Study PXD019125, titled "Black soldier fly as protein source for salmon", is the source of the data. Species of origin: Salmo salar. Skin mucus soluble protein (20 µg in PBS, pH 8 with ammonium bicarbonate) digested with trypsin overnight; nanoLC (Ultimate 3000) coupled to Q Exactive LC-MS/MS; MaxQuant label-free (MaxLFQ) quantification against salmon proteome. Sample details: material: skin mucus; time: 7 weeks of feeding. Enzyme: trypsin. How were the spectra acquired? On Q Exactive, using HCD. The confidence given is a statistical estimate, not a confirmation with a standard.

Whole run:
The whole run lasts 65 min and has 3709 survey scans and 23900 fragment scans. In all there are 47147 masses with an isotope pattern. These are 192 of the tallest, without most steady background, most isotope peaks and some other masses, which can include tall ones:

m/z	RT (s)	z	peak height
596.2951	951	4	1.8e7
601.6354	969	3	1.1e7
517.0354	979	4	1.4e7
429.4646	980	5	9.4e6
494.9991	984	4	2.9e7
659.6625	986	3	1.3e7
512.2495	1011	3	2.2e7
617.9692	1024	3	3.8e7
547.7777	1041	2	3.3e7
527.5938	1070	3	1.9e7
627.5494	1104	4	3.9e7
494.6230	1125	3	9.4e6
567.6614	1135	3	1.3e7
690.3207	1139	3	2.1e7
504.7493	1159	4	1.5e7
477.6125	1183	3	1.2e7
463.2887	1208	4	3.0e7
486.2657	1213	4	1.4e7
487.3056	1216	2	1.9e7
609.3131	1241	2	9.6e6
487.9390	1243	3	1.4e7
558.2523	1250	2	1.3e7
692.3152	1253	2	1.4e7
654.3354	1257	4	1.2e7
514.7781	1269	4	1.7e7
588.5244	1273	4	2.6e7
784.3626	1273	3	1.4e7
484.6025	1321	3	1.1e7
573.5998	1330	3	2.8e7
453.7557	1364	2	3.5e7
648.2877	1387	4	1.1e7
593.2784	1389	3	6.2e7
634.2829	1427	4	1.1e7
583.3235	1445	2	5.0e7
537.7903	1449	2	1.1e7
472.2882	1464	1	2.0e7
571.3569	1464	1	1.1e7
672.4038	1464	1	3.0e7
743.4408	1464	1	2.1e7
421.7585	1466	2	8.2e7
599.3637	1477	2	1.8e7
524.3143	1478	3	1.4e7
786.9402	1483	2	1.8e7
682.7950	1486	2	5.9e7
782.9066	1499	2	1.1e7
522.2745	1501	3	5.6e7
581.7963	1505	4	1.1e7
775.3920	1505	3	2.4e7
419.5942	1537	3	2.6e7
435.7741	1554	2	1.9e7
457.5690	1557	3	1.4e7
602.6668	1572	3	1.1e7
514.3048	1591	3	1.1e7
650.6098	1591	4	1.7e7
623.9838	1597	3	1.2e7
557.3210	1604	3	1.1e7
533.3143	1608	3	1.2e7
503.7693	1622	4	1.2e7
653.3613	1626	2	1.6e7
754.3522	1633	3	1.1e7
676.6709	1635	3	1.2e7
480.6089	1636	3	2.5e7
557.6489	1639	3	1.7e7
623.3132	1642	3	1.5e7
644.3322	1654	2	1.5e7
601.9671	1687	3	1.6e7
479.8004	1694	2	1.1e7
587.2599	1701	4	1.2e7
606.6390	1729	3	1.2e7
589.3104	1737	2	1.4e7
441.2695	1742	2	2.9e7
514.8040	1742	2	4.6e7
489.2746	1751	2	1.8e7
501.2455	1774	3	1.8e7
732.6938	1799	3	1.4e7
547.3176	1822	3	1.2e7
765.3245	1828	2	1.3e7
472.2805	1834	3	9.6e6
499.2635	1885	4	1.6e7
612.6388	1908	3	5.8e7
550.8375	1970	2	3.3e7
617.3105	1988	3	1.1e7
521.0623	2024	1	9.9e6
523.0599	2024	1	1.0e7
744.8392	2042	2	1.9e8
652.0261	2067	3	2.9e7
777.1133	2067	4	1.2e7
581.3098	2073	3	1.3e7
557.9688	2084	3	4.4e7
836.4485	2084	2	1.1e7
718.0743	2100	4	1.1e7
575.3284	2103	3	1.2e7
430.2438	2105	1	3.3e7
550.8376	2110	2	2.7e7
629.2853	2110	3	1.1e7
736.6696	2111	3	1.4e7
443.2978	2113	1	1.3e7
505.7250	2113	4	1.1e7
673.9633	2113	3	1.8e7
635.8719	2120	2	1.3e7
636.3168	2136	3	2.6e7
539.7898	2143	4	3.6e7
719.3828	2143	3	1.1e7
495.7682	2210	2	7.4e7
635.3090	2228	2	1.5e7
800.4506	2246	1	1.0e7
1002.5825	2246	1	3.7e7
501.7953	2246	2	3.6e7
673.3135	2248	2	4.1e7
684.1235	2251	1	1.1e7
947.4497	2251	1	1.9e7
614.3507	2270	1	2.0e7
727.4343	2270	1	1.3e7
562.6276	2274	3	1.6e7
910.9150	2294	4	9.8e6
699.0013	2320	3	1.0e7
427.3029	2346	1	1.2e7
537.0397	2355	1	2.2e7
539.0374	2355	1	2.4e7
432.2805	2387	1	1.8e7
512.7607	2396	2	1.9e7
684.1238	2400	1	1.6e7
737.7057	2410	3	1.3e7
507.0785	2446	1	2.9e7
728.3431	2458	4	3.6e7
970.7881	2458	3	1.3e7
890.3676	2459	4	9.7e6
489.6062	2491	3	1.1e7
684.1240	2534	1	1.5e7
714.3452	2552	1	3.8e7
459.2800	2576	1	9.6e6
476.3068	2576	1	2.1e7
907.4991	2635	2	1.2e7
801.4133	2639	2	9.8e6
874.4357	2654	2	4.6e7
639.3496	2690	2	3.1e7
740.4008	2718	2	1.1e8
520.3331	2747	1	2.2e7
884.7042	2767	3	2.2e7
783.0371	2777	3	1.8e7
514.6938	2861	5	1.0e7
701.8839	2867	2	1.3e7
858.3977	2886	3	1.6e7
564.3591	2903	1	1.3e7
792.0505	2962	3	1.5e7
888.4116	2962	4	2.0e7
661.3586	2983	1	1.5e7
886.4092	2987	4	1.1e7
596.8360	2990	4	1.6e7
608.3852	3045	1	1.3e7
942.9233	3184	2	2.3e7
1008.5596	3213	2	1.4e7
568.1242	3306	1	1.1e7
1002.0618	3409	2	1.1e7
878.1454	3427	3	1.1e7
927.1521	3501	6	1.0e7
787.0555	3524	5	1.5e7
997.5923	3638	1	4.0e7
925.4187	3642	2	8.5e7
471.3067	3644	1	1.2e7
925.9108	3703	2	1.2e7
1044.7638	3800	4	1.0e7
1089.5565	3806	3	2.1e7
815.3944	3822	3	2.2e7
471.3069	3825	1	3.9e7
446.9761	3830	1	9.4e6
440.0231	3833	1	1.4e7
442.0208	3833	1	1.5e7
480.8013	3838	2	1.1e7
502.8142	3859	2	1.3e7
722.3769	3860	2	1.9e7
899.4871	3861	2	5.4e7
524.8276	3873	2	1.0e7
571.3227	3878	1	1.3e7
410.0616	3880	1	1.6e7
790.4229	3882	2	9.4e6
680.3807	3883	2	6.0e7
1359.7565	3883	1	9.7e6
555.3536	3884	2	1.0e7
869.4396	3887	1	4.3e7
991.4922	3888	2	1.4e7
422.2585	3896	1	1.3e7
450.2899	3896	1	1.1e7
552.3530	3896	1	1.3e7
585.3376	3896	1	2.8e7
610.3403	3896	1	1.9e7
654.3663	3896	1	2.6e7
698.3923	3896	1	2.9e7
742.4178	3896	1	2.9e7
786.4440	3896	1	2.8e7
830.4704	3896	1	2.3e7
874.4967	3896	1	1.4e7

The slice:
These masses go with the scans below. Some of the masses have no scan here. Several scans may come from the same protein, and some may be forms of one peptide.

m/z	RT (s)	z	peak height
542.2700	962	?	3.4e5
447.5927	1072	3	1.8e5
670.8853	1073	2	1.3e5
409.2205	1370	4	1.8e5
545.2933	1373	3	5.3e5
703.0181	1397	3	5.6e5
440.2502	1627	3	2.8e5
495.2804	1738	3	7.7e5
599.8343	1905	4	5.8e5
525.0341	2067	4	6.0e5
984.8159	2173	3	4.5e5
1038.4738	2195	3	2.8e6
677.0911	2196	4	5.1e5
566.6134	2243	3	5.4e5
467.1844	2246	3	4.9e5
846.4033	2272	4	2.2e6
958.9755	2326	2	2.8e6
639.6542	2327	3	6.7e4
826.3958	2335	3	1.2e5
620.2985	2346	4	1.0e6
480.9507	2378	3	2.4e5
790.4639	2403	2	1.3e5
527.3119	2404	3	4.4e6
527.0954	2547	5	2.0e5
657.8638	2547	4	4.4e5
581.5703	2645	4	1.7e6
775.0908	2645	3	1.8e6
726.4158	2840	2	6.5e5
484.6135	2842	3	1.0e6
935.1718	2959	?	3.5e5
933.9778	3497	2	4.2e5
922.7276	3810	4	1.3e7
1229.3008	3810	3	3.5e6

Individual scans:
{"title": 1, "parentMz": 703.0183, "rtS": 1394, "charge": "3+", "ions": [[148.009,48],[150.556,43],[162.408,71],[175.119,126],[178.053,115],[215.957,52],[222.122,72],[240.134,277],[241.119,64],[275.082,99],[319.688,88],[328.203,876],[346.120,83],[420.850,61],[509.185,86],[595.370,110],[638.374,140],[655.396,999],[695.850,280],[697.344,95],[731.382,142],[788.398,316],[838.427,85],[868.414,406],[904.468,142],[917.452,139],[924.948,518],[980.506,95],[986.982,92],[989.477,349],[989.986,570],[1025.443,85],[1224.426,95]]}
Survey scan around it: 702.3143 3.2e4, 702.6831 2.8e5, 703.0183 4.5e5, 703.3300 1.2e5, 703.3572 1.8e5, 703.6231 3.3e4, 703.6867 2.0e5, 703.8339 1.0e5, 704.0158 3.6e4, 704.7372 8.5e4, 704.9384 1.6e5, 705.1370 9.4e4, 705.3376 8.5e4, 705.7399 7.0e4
Identified fragments: y1 (175.119), b2-H2O (240.134), b2-NH3 (241.119), internal C[+57.0215]N (275.082), y5-NH3++ (319.688), y5++ (328.203), internal C[+57.0215]NA (346.120), internal C[+57.0215]NAY (509.185), y5-NH3 (638.374), y5 (655.396), y11++ (695.850), y12++ (731.382), y13++ (788.398), y14++ (868.414), y15++ (924.948), y16++ (989.477), y16++ isotope (989.986)
Top hit: KEIC[+57.0215]NAYTELNDPVRQR isolated at M+1, confident
From: Lysine--tRNA ligase (LOC106587184, A0ABM3E1P1)

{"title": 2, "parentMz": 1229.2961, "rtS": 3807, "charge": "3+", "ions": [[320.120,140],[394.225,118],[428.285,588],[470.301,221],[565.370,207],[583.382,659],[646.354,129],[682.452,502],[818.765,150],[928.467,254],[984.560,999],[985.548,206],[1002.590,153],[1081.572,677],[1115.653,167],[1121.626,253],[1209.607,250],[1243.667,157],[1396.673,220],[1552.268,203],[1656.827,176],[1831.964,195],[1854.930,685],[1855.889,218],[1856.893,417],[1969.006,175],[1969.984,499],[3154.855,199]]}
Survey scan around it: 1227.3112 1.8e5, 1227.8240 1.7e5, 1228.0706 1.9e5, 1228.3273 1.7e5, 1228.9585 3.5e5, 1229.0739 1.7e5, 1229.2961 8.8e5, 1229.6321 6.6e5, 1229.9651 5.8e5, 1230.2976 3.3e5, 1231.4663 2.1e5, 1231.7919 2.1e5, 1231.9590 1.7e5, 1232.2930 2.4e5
Identified fragments: y4 (428.285), b4 (470.301), b5-H2O (565.370), b5 (583.382), y6 (646.354), b6 (682.452), y9 (984.560), y10 (1121.626), y12 (1396.673), y27++ (1552.268), y14 (1656.827), b16 (1831.964), y16 (1854.930), y17 (1969.984)
Top hit: LLDKLVGDFLEVTC[+57.0215]IN[+0.9840]PTFIC[+57.0215]DHPQIMSPLAK, tentative
From: Lysine--tRNA ligase (LOC106587184, A0ABM3E1P1), if the peptide is right

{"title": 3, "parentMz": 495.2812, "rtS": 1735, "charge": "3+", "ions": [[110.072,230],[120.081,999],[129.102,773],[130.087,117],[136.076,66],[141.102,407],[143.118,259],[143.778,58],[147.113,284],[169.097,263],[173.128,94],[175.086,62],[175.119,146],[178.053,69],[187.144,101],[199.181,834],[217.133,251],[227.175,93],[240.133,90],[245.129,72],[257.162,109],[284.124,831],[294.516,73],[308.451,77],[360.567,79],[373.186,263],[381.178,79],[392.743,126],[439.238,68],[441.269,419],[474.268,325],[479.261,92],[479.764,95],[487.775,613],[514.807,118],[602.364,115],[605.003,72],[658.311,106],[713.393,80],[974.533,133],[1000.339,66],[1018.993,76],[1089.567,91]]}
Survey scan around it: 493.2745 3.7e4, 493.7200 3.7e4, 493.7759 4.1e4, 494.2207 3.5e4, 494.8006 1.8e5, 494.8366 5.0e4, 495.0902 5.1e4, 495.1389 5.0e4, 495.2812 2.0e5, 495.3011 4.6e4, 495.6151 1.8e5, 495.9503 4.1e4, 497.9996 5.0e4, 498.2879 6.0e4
Identified fragments: F immonium (120.081), y1-H2O (129.102), y1-NH3 (130.087), internal PA-CO (141.102), y1 (147.113), internal PA (169.097), a2 (199.181), internal PF-CO (217.133), b2 (227.175), internal PF (245.129), y2-H2O (257.162), internal PAD (284.124), internal PFQ (373.186), internal PADP (381.178), y4 (474.268), y8-NH3++ (479.261), y8-NH3++ isotope (479.764), y8++ (487.775), y5 (602.364), y6-NH3 (713.393), y8 (974.533), y9 (1089.567)
Top hit: LLPADPFQKAQQK, fairly confident
From: Glutathione S-transferase omega (GSTO1, B9ENX5)

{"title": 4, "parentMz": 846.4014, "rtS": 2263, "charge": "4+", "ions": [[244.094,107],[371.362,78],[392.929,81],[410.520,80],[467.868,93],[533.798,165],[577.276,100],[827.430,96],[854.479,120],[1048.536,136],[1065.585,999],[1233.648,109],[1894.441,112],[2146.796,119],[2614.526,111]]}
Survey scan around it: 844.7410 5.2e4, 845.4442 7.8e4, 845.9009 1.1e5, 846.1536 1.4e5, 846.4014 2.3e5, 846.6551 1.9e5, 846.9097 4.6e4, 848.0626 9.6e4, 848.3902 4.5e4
Identified fragments: internal DQ (244.094), b7 (827.430), y6 (854.479), y8 (1065.585)
Top hit: VKDQVEQQETNDQADEETLDPNQYFKIR isolated at M+2, tentative; VKDQVEQQETN[+0.9840]DQADEETLDPNQYFKIR isolated at M+1, doubtful
Either deamidation, or the instrument picked a heavier isotope.
From: Lysine--tRNA ligase (LOC106587184, A0ABM3E1P1), if the peptide is right

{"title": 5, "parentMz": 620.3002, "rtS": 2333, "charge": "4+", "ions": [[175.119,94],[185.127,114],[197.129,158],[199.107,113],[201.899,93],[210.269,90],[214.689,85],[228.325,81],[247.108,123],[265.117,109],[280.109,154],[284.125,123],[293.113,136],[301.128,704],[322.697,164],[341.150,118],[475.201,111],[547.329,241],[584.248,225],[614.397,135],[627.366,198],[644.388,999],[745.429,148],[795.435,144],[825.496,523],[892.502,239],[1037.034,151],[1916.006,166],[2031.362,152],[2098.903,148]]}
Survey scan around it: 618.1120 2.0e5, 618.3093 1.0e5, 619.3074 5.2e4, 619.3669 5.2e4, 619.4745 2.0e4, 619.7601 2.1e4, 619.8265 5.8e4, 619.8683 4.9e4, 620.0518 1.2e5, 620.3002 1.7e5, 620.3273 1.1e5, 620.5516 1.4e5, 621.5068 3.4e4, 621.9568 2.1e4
Identified fragments: y1 (175.119), internal PT (199.107), internal TY-H2O (247.108), internal TY (265.117), internal PEG (284.125), internal YE (293.113), b2 (301.128), y5++ (322.697), b6++ (341.150), y4 (547.329), b5 (584.248), y5-NH3 (627.366), y5 (644.388), y6 (745.429), y7 (892.502)
Top hit: YHPEGPEGPTYEIDFTPPFKR isolated at M+1, fairly confident
From: Lysine--tRNA ligase (LOC106587184, A0ABM3E1P1)

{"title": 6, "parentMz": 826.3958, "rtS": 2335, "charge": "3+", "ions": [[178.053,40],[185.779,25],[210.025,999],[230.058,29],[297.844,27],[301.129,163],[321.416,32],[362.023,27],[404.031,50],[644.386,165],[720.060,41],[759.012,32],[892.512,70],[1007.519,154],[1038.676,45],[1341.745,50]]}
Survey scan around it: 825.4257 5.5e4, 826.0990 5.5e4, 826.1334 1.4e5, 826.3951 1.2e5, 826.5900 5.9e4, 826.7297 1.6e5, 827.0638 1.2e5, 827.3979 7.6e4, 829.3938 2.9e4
Identified fragments: b2 (301.129), y5 (644.386), y7 (892.512), y8 (1007.519)
Top hit: YHPEGPEGPTYEIDFTPPFKR, tentative
From: Lysine--tRNA ligase (LOC106587184, A0ABM3E1P1), if the peptide is right

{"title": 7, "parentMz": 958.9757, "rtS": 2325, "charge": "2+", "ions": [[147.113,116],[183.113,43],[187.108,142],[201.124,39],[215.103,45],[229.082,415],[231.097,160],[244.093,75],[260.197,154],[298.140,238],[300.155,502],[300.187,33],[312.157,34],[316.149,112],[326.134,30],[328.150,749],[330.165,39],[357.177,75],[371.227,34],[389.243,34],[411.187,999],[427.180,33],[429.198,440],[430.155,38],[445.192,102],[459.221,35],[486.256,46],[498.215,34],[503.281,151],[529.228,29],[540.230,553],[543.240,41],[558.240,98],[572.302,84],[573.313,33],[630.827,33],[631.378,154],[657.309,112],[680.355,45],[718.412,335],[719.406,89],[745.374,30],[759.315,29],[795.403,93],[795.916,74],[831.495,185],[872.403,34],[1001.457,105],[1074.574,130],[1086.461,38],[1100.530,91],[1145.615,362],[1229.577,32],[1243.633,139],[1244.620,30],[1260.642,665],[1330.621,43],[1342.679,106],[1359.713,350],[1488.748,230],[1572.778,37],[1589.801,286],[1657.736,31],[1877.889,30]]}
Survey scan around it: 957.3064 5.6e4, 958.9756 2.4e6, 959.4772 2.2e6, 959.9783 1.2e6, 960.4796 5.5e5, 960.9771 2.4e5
Identified fragments: y1 (147.113), internal VT-H2O (183.113), internal DV-CO (187.108), internal VT (201.124), internal DV (215.103), b2 (229.082), internal TE (231.097), internal NE (244.093), y2 (260.197), internal DVT-H2O (298.140), a3 (300.155), internal VTE-H2O (312.157), internal DVT (316.149), b3 (328.150), internal VTE (330.165), internal NEL (357.177), y3-H2O (371.227), y3 (389.243), b4-H2O (411.187), b4 (429.198), internal DANE (430.155), internal DVTE (445.192), internal SKNE (459.221), y4-NH3 (486.256), y4 (503.281), b5-H2O (540.230), b5 (558.240), y10++ (573.313), y11++ (630.827), y5 (631.378), b6 (657.309), y12++ (680.355), y6 (718.412), y14++ (795.403), y7 (831.495), y9 (1074.574), b10 (1086.461), y10 (1145.615), y11 (1260.642), y12-NH3 (1342.679), y12 (1359.713), y13 (1488.748), y14-NH3 (1572.778), y14 (1589.801)
Top hit: [+42.0106]-ADVTEVDANELSKNELK, confident
From: Lysine--tRNA ligase (LOC106587184, A0ABM3E1P1)

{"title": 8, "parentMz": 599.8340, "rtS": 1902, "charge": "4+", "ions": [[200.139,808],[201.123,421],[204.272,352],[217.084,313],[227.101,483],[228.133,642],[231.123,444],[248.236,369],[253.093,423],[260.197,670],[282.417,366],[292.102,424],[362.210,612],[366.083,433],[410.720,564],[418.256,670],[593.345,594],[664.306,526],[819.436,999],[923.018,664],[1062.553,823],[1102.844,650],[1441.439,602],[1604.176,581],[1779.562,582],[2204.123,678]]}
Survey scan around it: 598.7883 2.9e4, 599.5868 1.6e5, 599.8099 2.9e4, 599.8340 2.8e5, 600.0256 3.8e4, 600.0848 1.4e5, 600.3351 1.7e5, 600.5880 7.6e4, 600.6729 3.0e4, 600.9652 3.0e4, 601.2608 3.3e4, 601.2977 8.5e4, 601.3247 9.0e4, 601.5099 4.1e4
Identified fragments: y2 (260.197), b4-H2O (418.256), y4 (593.345), y6 (819.436), y15++ (923.018), y8 (1062.553)
Top hit: GIKHDTVNINLKDKPEWFLK isolated at M+1, fairly confident
From: Glutathione S-transferase omega (GSTO1, B9ENX5)

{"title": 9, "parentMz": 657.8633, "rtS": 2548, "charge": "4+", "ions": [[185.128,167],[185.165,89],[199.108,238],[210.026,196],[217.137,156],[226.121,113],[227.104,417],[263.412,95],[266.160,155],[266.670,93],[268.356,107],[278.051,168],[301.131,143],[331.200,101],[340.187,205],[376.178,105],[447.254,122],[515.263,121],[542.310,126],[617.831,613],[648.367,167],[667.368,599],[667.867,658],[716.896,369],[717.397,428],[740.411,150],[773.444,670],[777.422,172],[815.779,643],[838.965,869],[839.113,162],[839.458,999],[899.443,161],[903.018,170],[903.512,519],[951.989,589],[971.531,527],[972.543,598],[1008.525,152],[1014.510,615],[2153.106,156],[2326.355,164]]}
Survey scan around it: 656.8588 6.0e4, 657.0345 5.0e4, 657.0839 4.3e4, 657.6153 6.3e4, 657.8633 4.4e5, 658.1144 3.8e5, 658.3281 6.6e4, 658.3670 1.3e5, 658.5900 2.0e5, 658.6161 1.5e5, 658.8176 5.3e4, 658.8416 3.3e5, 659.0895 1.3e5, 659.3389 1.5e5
Identified fragments: b2 (185.128), internal PEL (340.187), internal LYHK (542.310), y11++ (617.831), b11++ (648.367), y12++ (667.368), y12++ isotope (667.867), y13++ (716.896), b13-H2O++ (717.397), y14++ (773.444), y15++ (838.965), y22+++ (839.113), y16++ (903.018), y17++ (971.531)
Top hit: IAPELYHKMLVVGGIDRVYEIGR, fairly confident
From: Lysine--tRNA ligase (LOC106587184, A0ABM3E1P1)

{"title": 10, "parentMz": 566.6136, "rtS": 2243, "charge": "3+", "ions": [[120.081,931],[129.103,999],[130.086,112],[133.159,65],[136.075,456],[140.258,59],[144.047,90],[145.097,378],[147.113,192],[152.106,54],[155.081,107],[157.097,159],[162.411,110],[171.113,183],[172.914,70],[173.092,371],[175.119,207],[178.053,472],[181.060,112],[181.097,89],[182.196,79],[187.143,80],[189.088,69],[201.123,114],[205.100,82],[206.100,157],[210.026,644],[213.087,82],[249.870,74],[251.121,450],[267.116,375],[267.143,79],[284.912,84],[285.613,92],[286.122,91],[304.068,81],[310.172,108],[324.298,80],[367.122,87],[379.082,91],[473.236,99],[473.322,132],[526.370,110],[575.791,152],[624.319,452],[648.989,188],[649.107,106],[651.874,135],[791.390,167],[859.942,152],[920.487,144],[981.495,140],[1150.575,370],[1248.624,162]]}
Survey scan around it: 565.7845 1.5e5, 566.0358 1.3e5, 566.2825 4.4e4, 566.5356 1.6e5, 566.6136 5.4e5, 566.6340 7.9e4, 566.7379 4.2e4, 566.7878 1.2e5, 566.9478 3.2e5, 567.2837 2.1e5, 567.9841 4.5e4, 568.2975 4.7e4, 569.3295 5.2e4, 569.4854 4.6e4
Identified fragments: F immonium (120.081), y1-H2O (129.103), y1-NH3 (130.086), Y immonium (136.075), a2 (145.097), y1 (147.113), b2-H2O (155.081), b2 (173.092), b3-H2O (286.122), y2 (310.172), y9++ (575.791), y10++ (624.319), y7 (920.487), y9 (1150.575)
Top hit: ATMFPTETYKAFYK, fairly confident
From: a variant or close relative of Glutathione S-transferase omega (GSTO1, B9ENX5)

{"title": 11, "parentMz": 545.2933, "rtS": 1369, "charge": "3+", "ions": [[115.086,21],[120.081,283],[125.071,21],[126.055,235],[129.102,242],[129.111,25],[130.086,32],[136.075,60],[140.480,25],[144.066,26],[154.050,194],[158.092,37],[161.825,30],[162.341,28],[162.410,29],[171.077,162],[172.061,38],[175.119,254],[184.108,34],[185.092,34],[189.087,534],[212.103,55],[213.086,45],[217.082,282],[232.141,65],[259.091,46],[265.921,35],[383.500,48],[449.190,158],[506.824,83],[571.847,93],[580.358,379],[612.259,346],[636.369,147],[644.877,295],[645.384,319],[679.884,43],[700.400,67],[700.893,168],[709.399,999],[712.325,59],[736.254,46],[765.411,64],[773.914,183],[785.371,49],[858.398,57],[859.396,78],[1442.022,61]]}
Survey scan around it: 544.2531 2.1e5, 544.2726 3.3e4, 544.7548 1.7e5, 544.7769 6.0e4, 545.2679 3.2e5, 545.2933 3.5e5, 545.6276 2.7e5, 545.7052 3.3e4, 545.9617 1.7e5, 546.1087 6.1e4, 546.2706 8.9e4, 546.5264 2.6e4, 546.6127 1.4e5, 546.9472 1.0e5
Identified fragments: F immonium (120.081), y1-NH3 (158.092), y1 (175.119), a2 (189.087), b2 (217.082), internal EE (259.091), y8++ (506.824), y9-NH3++ (571.847), y9++ (580.358), y10-NH3++ (636.369), y10++ (644.877), y10++ isotope (645.384), y11-H2O++ (700.400), y11-NH3++ (700.893), y11++ (709.399), y12-NH3++ (765.411), y12++ (773.914), b7-H2O (859.396)
Top hit: SEEEFVRINNKLR, confident
From: Lysine--tRNA ligase (LOC106587184, A0ABM3E1P1)

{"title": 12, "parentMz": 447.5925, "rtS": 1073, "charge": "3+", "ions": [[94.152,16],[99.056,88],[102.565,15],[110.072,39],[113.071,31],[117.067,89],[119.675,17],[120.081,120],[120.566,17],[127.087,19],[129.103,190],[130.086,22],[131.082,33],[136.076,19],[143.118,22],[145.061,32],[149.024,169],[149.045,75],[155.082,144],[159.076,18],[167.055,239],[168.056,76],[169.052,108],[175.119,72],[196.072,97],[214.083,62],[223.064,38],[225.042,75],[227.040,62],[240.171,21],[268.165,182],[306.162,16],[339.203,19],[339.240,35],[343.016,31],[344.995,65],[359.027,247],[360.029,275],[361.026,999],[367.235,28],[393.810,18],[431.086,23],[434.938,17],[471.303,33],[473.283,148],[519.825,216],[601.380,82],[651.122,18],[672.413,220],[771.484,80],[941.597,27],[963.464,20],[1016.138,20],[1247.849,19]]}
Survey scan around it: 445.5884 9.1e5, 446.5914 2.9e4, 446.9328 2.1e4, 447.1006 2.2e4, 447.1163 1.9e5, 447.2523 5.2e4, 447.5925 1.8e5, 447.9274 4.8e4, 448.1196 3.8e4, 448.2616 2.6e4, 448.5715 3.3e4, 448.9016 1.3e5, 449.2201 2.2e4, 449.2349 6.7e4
Identified fragments: a2 (117.067), b2 (145.061), y1 (175.119), b3-H2O (214.083), internal PGL (268.165), internal APGL (339.203), internal PGLV (367.235), y9++ (471.303), y4 (473.283), y10++ (519.825), y5 (601.380), y6 (672.413), y7 (771.484), y9 (941.597)
Top hit: GSSAPGLVAKGQIR, confident
From: Glutathione S-transferase omega (GSTO1, B9ENX5)

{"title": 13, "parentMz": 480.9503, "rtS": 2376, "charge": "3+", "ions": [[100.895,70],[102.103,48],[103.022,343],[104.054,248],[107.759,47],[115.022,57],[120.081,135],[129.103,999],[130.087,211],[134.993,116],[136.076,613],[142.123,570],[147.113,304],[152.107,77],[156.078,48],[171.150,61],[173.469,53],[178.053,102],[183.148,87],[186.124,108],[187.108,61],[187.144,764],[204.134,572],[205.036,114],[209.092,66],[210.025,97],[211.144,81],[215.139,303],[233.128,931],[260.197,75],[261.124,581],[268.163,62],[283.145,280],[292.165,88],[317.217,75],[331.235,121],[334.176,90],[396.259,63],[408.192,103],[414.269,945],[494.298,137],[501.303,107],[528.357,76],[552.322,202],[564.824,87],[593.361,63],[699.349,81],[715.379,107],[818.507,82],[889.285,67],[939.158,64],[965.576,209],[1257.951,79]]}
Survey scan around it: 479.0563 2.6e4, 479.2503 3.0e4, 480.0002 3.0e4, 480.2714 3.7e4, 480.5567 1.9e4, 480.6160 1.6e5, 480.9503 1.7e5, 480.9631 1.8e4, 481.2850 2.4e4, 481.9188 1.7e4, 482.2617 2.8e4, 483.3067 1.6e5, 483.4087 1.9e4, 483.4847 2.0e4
Identified fragments: F immonium (120.081), y1-H2O (129.103), y1-NH3 (130.087), Y immonium (136.076), y1 (147.113), y2-H2O (186.124), y2-NH3 (187.108), a2 (187.144), y2 (204.134), b2 (215.139), internal PLG (268.163), y3 (317.217), y4-H2O (396.259), internal PYF (408.192), y4 (414.269), y9++ (564.824), internal PYFYK (699.349), y7 (818.507), y8 (965.576)
Top hit: ITPYFYKIPLGK isolated at M+1, confident
From: Glutathione S-transferase omega (GSTO1, B9ENX5)

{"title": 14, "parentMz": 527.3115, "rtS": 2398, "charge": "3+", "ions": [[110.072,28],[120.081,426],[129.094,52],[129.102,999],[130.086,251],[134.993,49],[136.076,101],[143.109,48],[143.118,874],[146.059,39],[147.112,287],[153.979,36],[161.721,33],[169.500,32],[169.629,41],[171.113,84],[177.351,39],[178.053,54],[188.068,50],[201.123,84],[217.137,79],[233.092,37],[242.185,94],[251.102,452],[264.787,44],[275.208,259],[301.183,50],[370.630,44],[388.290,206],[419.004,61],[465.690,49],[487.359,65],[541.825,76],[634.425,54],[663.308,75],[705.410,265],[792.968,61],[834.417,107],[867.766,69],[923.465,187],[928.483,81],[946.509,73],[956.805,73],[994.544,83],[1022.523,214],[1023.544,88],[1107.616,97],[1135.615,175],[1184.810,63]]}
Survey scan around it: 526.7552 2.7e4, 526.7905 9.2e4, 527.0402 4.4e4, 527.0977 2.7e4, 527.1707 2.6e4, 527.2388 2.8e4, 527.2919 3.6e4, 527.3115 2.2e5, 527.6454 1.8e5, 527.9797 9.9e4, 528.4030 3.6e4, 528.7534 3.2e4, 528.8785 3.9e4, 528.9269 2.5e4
Identified fragments: F immonium (120.081), y1-H2O (129.102), y1-NH3 (130.086), a2 (143.118), y1 (147.112), b2 (171.113), internal LK (242.185), y2 (275.208), y3 (388.290), y4 (487.359), y5 (634.425), y11++ (705.410), b8-H2O (928.483)
Top hit: GLTERFELFVLKK, confident
From: Lysine--tRNA ligase (LOC106587184, A0ABM3E1P1)

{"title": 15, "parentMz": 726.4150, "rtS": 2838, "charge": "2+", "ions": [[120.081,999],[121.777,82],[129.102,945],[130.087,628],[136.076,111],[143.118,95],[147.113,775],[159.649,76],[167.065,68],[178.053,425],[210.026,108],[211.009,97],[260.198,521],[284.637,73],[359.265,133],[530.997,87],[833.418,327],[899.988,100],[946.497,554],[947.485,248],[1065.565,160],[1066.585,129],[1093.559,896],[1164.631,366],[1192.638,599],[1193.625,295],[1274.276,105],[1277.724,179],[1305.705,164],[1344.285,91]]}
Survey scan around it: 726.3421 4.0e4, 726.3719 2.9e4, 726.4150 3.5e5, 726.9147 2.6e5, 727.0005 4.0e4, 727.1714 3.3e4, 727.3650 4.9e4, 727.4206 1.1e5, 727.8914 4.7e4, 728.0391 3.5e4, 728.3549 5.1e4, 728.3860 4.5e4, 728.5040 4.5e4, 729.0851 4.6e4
Relative to scan 14, this peptide measures about 128.10 Da lighter. The peaks in common include that scan's y1. Moved by the same mass: scan 14's y3 to 260.198 (y2 here), y4 to 359.265 (y3 here).
Identified fragments: F immonium (120.081), y1-H2O (129.102), y1-NH3 (130.087), a2 (143.118), y1 (147.113), y2 (260.198), y3 (359.265), b7 (833.418), b8 (946.497), a9 (1065.565), b9 (1093.559), b10 (1192.638), a11 (1277.724), b11 (1305.705)
Top hit: GLTERFELFVLK, fairly confident
From: Lysine--tRNA ligase (LOC106587184, A0ABM3E1P1)

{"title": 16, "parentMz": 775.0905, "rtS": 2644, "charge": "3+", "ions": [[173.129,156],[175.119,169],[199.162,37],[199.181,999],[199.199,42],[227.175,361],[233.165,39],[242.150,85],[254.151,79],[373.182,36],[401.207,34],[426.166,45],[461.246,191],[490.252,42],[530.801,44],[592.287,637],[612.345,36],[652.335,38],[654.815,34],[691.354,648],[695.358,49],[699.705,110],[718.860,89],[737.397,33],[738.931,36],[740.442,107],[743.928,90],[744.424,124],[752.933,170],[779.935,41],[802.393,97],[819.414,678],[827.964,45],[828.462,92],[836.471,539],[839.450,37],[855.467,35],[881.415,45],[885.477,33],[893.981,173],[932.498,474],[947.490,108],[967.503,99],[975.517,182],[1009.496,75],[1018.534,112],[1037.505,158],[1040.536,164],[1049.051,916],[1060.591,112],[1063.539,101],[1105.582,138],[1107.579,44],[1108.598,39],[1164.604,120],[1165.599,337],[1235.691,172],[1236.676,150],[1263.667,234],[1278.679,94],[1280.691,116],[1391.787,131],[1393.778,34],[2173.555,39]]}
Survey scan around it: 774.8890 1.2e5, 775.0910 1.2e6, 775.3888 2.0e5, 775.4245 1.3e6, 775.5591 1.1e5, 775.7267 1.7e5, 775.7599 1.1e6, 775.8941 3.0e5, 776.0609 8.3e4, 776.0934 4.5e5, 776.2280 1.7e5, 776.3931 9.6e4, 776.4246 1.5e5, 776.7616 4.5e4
Identified fragments: y1 (175.119), a2 (199.181), b2 (227.175), internal LQ (242.150), y3-NH3 (373.182), y7-H2O++ (401.207), internal FYD (426.166), y4 (461.246), y9++ (530.801), y5 (592.287), b5 (652.335), y6 (691.354), y18+++ (699.705), y19+++ (737.397), b13-H2O++ (743.928), b13-NH3++ (744.424), b13++ (752.933), y14++ (779.935), y7-NH3 (802.393), y7 (819.414), y15-NH3++ (827.964), y15++ (836.471), y16-NH3++ (885.477), y16++ (893.981), y8 (932.498), y17++ (975.517), y18-NH3++ (1040.536), y18++ (1049.051), y9 (1060.591), y19++ (1105.582), b9 (1107.579), b10 (1164.604), b11 (1263.667)
Top hit: LIFYDLRGEGVKLQVMATNR, confident
From: Lysine--tRNA ligase (LOC106587184, A0ABM3E1P1)

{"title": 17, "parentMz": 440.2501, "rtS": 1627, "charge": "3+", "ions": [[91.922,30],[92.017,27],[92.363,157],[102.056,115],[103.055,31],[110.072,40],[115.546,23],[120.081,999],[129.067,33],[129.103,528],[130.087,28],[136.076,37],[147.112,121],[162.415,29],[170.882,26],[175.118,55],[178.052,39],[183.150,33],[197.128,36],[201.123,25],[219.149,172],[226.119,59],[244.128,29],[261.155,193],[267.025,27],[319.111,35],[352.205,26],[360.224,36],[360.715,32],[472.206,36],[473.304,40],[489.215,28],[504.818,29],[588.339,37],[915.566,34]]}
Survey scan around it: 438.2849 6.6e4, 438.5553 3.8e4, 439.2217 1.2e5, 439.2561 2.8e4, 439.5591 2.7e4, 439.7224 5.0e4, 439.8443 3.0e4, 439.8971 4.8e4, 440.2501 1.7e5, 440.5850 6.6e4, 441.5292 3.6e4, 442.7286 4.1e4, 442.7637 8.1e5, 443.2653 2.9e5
Identified fragments: E immonium (102.056), F immonium (120.081), y1-H2O (129.103), y1-NH3 (130.087), y1 (147.112), a2 (219.149), y2-NH3 (244.128), y2 (261.155), y3 (360.224), internal LNED (472.206), y4 (473.304), y5 (588.339)
Top hit: FVKLNEDLVNK, fairly confident
From: Glutathione S-transferase omega (GSTO1, B9ENX5)

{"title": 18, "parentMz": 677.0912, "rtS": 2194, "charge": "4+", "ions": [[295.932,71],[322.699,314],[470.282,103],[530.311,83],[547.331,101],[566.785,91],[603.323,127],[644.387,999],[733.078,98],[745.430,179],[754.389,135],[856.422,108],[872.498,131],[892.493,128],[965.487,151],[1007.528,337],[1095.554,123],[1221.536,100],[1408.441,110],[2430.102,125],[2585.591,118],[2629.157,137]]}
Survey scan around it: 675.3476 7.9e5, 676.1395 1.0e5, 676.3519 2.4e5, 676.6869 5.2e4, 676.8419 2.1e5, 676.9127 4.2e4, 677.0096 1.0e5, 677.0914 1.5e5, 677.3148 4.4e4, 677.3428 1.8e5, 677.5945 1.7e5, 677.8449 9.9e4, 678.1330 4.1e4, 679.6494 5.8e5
Identified fragments: y5++ (322.699), y4-NH3 (530.311), y4 (547.331), y5 (644.387), y6 (745.430), b6 (754.389), y7 (892.493), y8 (1007.528)
Top hit: VKYHPEGPEGPTYEIDFTPPFKR isolated at M+1, fairly confident
From: Lysine--tRNA ligase (LOC106587184, A0ABM3E1P1)

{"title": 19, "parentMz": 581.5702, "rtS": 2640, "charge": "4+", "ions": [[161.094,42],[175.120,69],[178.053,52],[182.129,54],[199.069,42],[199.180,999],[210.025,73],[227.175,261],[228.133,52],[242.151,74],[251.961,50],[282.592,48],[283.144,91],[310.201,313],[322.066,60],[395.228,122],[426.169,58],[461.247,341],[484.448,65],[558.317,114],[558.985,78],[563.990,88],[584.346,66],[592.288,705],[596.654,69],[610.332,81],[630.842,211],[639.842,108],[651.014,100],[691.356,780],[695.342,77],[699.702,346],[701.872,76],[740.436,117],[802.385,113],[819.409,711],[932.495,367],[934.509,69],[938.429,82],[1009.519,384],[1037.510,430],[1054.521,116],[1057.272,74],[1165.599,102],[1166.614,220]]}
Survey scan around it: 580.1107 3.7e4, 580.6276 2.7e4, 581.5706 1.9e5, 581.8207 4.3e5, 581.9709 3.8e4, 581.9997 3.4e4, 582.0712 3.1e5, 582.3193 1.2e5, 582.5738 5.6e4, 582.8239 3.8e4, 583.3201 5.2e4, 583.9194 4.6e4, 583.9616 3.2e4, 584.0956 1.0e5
Same neutral mass as scan 16, in a different charge state and at about the same time. Shared peaks include scan 16's b2, y1, y4, y5, y6, y7, y8 and y18+++.
Identified fragments: y1 (175.120), a2 (199.180), b2 (227.175), internal QV (228.133), internal LQ (242.151), internal FYD (426.169), y4 (461.247), y5 (592.288), y6 (691.356), y18+++ (699.702), y13++ (701.872), y7-NH3 (802.385), y7 (819.409), y8 (932.495)
Top hit: LIFYDLRGEGVKLQVMATNR, fairly confident
From: Lysine--tRNA ligase (LOC106587184, A0ABM3E1P1)

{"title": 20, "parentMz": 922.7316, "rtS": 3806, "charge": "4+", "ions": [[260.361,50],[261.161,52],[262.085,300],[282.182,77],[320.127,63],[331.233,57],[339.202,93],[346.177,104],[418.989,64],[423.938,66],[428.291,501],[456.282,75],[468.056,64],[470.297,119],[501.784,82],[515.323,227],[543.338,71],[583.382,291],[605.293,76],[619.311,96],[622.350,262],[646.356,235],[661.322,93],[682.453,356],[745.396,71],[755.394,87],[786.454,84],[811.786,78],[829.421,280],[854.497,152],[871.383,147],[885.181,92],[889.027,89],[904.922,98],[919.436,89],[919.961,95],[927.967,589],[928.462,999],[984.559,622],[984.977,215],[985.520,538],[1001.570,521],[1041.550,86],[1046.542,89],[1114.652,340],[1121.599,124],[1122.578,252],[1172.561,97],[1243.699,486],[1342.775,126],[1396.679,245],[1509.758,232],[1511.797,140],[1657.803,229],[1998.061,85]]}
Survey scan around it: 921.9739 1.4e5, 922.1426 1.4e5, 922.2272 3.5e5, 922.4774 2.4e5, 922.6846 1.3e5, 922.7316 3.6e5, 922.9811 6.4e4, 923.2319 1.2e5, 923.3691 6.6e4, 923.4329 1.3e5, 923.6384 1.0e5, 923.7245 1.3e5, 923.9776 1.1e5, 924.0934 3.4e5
Identified fragments: internal FL (261.161), internal TC[+57.0215] (262.085), internal PLA (282.182), internal GDF (320.127), y3 (331.233), internal PQI (339.202), internal PTF (346.177), y4 (428.291), internal DKLV (456.282), b4 (470.297), y5 (515.323), b5 (583.382), b11++ (622.350), y6 (646.356), b6 (682.453), y13++ (755.394), b8 (854.497), y16-NH3++ (919.436), y16++ (927.967), y16++ isotope (928.462), y9 (984.559), y17++ (984.977), b9 (1001.570), y18++ (1041.550), b10 (1114.652), y10 (1121.599), b11 (1243.699), b12 (1342.775), y12 (1396.679), y13 (1509.758)
Top hit: LLDKLVGDFLEVTC[+57.0215]INPTFIC[+57.0215]DHPQIMSPLAK isolated at M+3, fairly confident
From: Lysine--tRNA ligase (LOC106587184, A0ABM3E1P1)

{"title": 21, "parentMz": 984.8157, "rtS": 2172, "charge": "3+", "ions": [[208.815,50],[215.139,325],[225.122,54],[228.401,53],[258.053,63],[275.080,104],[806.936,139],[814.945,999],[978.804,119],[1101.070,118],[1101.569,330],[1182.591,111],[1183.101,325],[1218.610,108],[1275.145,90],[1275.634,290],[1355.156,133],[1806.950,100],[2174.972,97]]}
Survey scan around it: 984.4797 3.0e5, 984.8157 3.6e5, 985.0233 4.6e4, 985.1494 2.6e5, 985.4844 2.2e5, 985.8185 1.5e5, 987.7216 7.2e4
Identified fragments: a2 (215.139), b2-H2O (225.122), internal C[+57.0215]N (275.080), y13++ (814.945), p-NH3+++ (978.804), y18++ (1101.070), y18++ isotope (1101.569), y19++ (1182.591), y19++ isotope (1183.101), y21++ (1275.145), y22++ (1355.156)
Top hit: EIC[+57.0215]NAYTELNDPVRQRELFEQQAK isolated at M+1, tentative
From: Lysine--tRNA ligase (LOC106587184, A0ABM3E1P1), if the peptide is right

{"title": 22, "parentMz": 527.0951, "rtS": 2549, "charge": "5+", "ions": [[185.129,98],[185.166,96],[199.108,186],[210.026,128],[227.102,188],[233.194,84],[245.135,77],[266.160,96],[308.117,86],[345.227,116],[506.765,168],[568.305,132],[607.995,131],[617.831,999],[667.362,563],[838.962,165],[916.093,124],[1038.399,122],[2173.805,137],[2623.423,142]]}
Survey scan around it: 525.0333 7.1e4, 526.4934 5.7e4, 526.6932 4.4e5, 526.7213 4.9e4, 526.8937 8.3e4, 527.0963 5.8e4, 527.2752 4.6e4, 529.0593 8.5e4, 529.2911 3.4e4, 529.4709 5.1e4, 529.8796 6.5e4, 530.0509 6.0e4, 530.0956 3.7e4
Identified fragments: b2 (185.129), internal PE-CO (199.108), internal PE (227.102), internal HK (266.160), y3 (345.227), y11++ (617.831), y12++ (667.362), y15++ (838.962)
Top hit: IAPELYHKMLVVGGIDRVYEIGR isolated at M+3, tentative
From: Lysine--tRNA ligase (LOC106587184, A0ABM3E1P1), if the peptide is right

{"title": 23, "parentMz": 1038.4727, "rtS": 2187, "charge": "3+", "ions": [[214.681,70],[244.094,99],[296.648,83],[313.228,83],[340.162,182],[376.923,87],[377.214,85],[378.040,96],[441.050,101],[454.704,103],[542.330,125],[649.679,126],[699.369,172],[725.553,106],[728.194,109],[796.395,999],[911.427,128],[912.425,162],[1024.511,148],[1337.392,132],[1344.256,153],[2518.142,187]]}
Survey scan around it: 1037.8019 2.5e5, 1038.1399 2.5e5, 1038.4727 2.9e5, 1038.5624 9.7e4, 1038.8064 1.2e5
Identified fragments: internal DQ (244.094), internal PNQ (340.162), b6 (699.369), y6 (796.395), y7 (911.427), y7 isotope (912.425), y8 (1024.511)
Top hit: VKDQVEQQETNDQADEETLDPNQYFK isolated at M+2, tentative
From: Lysine--tRNA ligase (LOC106587184, A0ABM3E1P1), if the peptide is right

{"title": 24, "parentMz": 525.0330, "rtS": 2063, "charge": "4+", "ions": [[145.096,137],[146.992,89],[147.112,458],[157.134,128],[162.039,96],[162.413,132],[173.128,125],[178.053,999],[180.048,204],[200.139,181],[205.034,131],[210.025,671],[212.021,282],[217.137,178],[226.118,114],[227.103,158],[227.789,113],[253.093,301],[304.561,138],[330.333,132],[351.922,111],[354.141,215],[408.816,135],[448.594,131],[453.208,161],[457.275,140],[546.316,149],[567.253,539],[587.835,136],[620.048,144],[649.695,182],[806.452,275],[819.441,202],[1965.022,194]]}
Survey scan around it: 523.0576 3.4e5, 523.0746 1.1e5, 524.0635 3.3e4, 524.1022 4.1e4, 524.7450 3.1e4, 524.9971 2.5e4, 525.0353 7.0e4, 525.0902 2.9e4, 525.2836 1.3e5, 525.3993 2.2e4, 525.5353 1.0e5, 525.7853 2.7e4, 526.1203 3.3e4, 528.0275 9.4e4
Identified fragments: y1 (147.112), b2 (253.093), b3 (354.141), b4 (453.208), b5 (567.253), y6 (819.441)
Top hit: HDTVNINLKDKPEWFLK, fairly confident
From: Glutathione S-transferase omega (GSTO1, B9ENX5)

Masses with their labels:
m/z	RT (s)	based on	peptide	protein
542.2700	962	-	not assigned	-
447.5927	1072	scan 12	GSSAPGLVAKGQIR	GSTO1
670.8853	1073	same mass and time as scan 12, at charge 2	GSSAPGLVAKGQIR	GSTO1
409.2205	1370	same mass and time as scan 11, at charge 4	SEEEFVRINNKLR	Lysine--tRNA ligase (A0ABM3E1P1)
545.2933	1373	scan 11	SEEEFVRINNKLR	Lysine--tRNA ligase (A0ABM3E1P1)
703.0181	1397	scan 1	KEIC[+57.0215]NAYTELNDPVRQR isolated at M+1	Lysine--tRNA ligase (A0ABM3E1P1)
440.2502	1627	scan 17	FVKLNEDLVNK	GSTO1
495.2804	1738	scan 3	LLPADPFQKAQQK	GSTO1
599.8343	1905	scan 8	GIKHDTVNINLKDKPEWFLK isolated at M+1	GSTO1
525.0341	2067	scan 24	HDTVNINLKDKPEWFLK	GSTO1
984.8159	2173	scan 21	EIC[+57.0215]NAYTELNDPVRQRELFEQQAK isolated at M+1 (uncertain)	Lysine--tRNA ligase (A0ABM3E1P1), if the peptide is right
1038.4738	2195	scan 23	VKDQVEQQETNDQADEETLDPNQYFK isolated at M+2 (uncertain)	Lysine--tRNA ligase (A0ABM3E1P1), if the peptide is right
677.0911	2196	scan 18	VKYHPEGPEGPTYEIDFTPPFKR isolated at M+1	Lysine--tRNA ligase (A0ABM3E1P1)
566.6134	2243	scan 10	ATMFPTETYKAFYK	a variant or close relative of GSTO1
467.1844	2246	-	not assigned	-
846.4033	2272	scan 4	VKDQVEQQETNDQADEETLDPNQYFKIR isolated at M+2 (only a guess)	Lysine--tRNA ligase (A0ABM3E1P1), if the peptide is right
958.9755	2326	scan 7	[+42.0106]-ADVTEVDANELSKNELK	Lysine--tRNA ligase (A0ABM3E1P1)
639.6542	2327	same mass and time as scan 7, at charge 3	[+42.0106]-ADVTEVDANELSKNELK	Lysine--tRNA ligase (A0ABM3E1P1)
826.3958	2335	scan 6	YHPEGPEGPTYEIDFTPPFKR (uncertain)	Lysine--tRNA ligase (A0ABM3E1P1), if the peptide is right
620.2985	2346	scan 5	YHPEGPEGPTYEIDFTPPFKR isolated at M+1	Lysine--tRNA ligase (A0ABM3E1P1)
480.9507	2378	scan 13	ITPYFYKIPLGK isolated at M+1	GSTO1
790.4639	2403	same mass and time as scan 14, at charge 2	GLTERFELFVLKK	Lysine--tRNA ligase (A0ABM3E1P1)
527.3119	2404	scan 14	GLTERFELFVLKK	Lysine--tRNA ligase (A0ABM3E1P1)
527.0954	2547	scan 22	IAPELYHKMLVVGGIDRVYEIGR isolated at M+3 (uncertain)	Lysine--tRNA ligase (A0ABM3E1P1), if the peptide is right
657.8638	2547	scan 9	IAPELYHKMLVVGGIDRVYEIGR	Lysine--tRNA ligase (A0ABM3E1P1)
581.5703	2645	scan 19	LIFYDLRGEGVKLQVMATNR	Lysine--tRNA ligase (A0ABM3E1P1)
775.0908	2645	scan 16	LIFYDLRGEGVKLQVMATNR	Lysine--tRNA ligase (A0ABM3E1P1)
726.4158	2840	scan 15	GLTERFELFVLK	Lysine--tRNA ligase (A0ABM3E1P1)
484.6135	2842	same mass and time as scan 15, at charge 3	GLTERFELFVLK	Lysine--tRNA ligase (A0ABM3E1P1)
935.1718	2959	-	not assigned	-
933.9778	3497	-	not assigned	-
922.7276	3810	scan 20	LLDKLVGDFLEVTC[+57.0215]INPTFIC[+57.0215]DHPQIMSPLAK isolated at M+3	Lysine--tRNA ligase (A0ABM3E1P1)
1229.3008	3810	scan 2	LLDKLVGDFLEVTC[+57.0215]IN[+0.9840]PTFIC[+57.0215]DHPQIMSPLAK (uncertain)	Lysine--tRNA ligase (A0ABM3E1P1), if the peptide is right

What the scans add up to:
- Scans 1, 5, 7, 9, 11, 14, 15, 16, 18, 19 and 20: 10 peptides of Lysine--tRNA ligase (LOC106587184, A0ABM3E1P1). These scans cover residues 2-18, 123-142, 146-158, 279-301, 352-374, 424-455 and 462-490 of its 570 residues. Scans 2, 4, 6, 21, 22 and 23 may belong here too.
- Scans 3, 8, 10, 12, 13, 17 and 24: 7 peptides of Glutathione S-transferase omega (GSTO1, B9ENX5) or of its close relatives.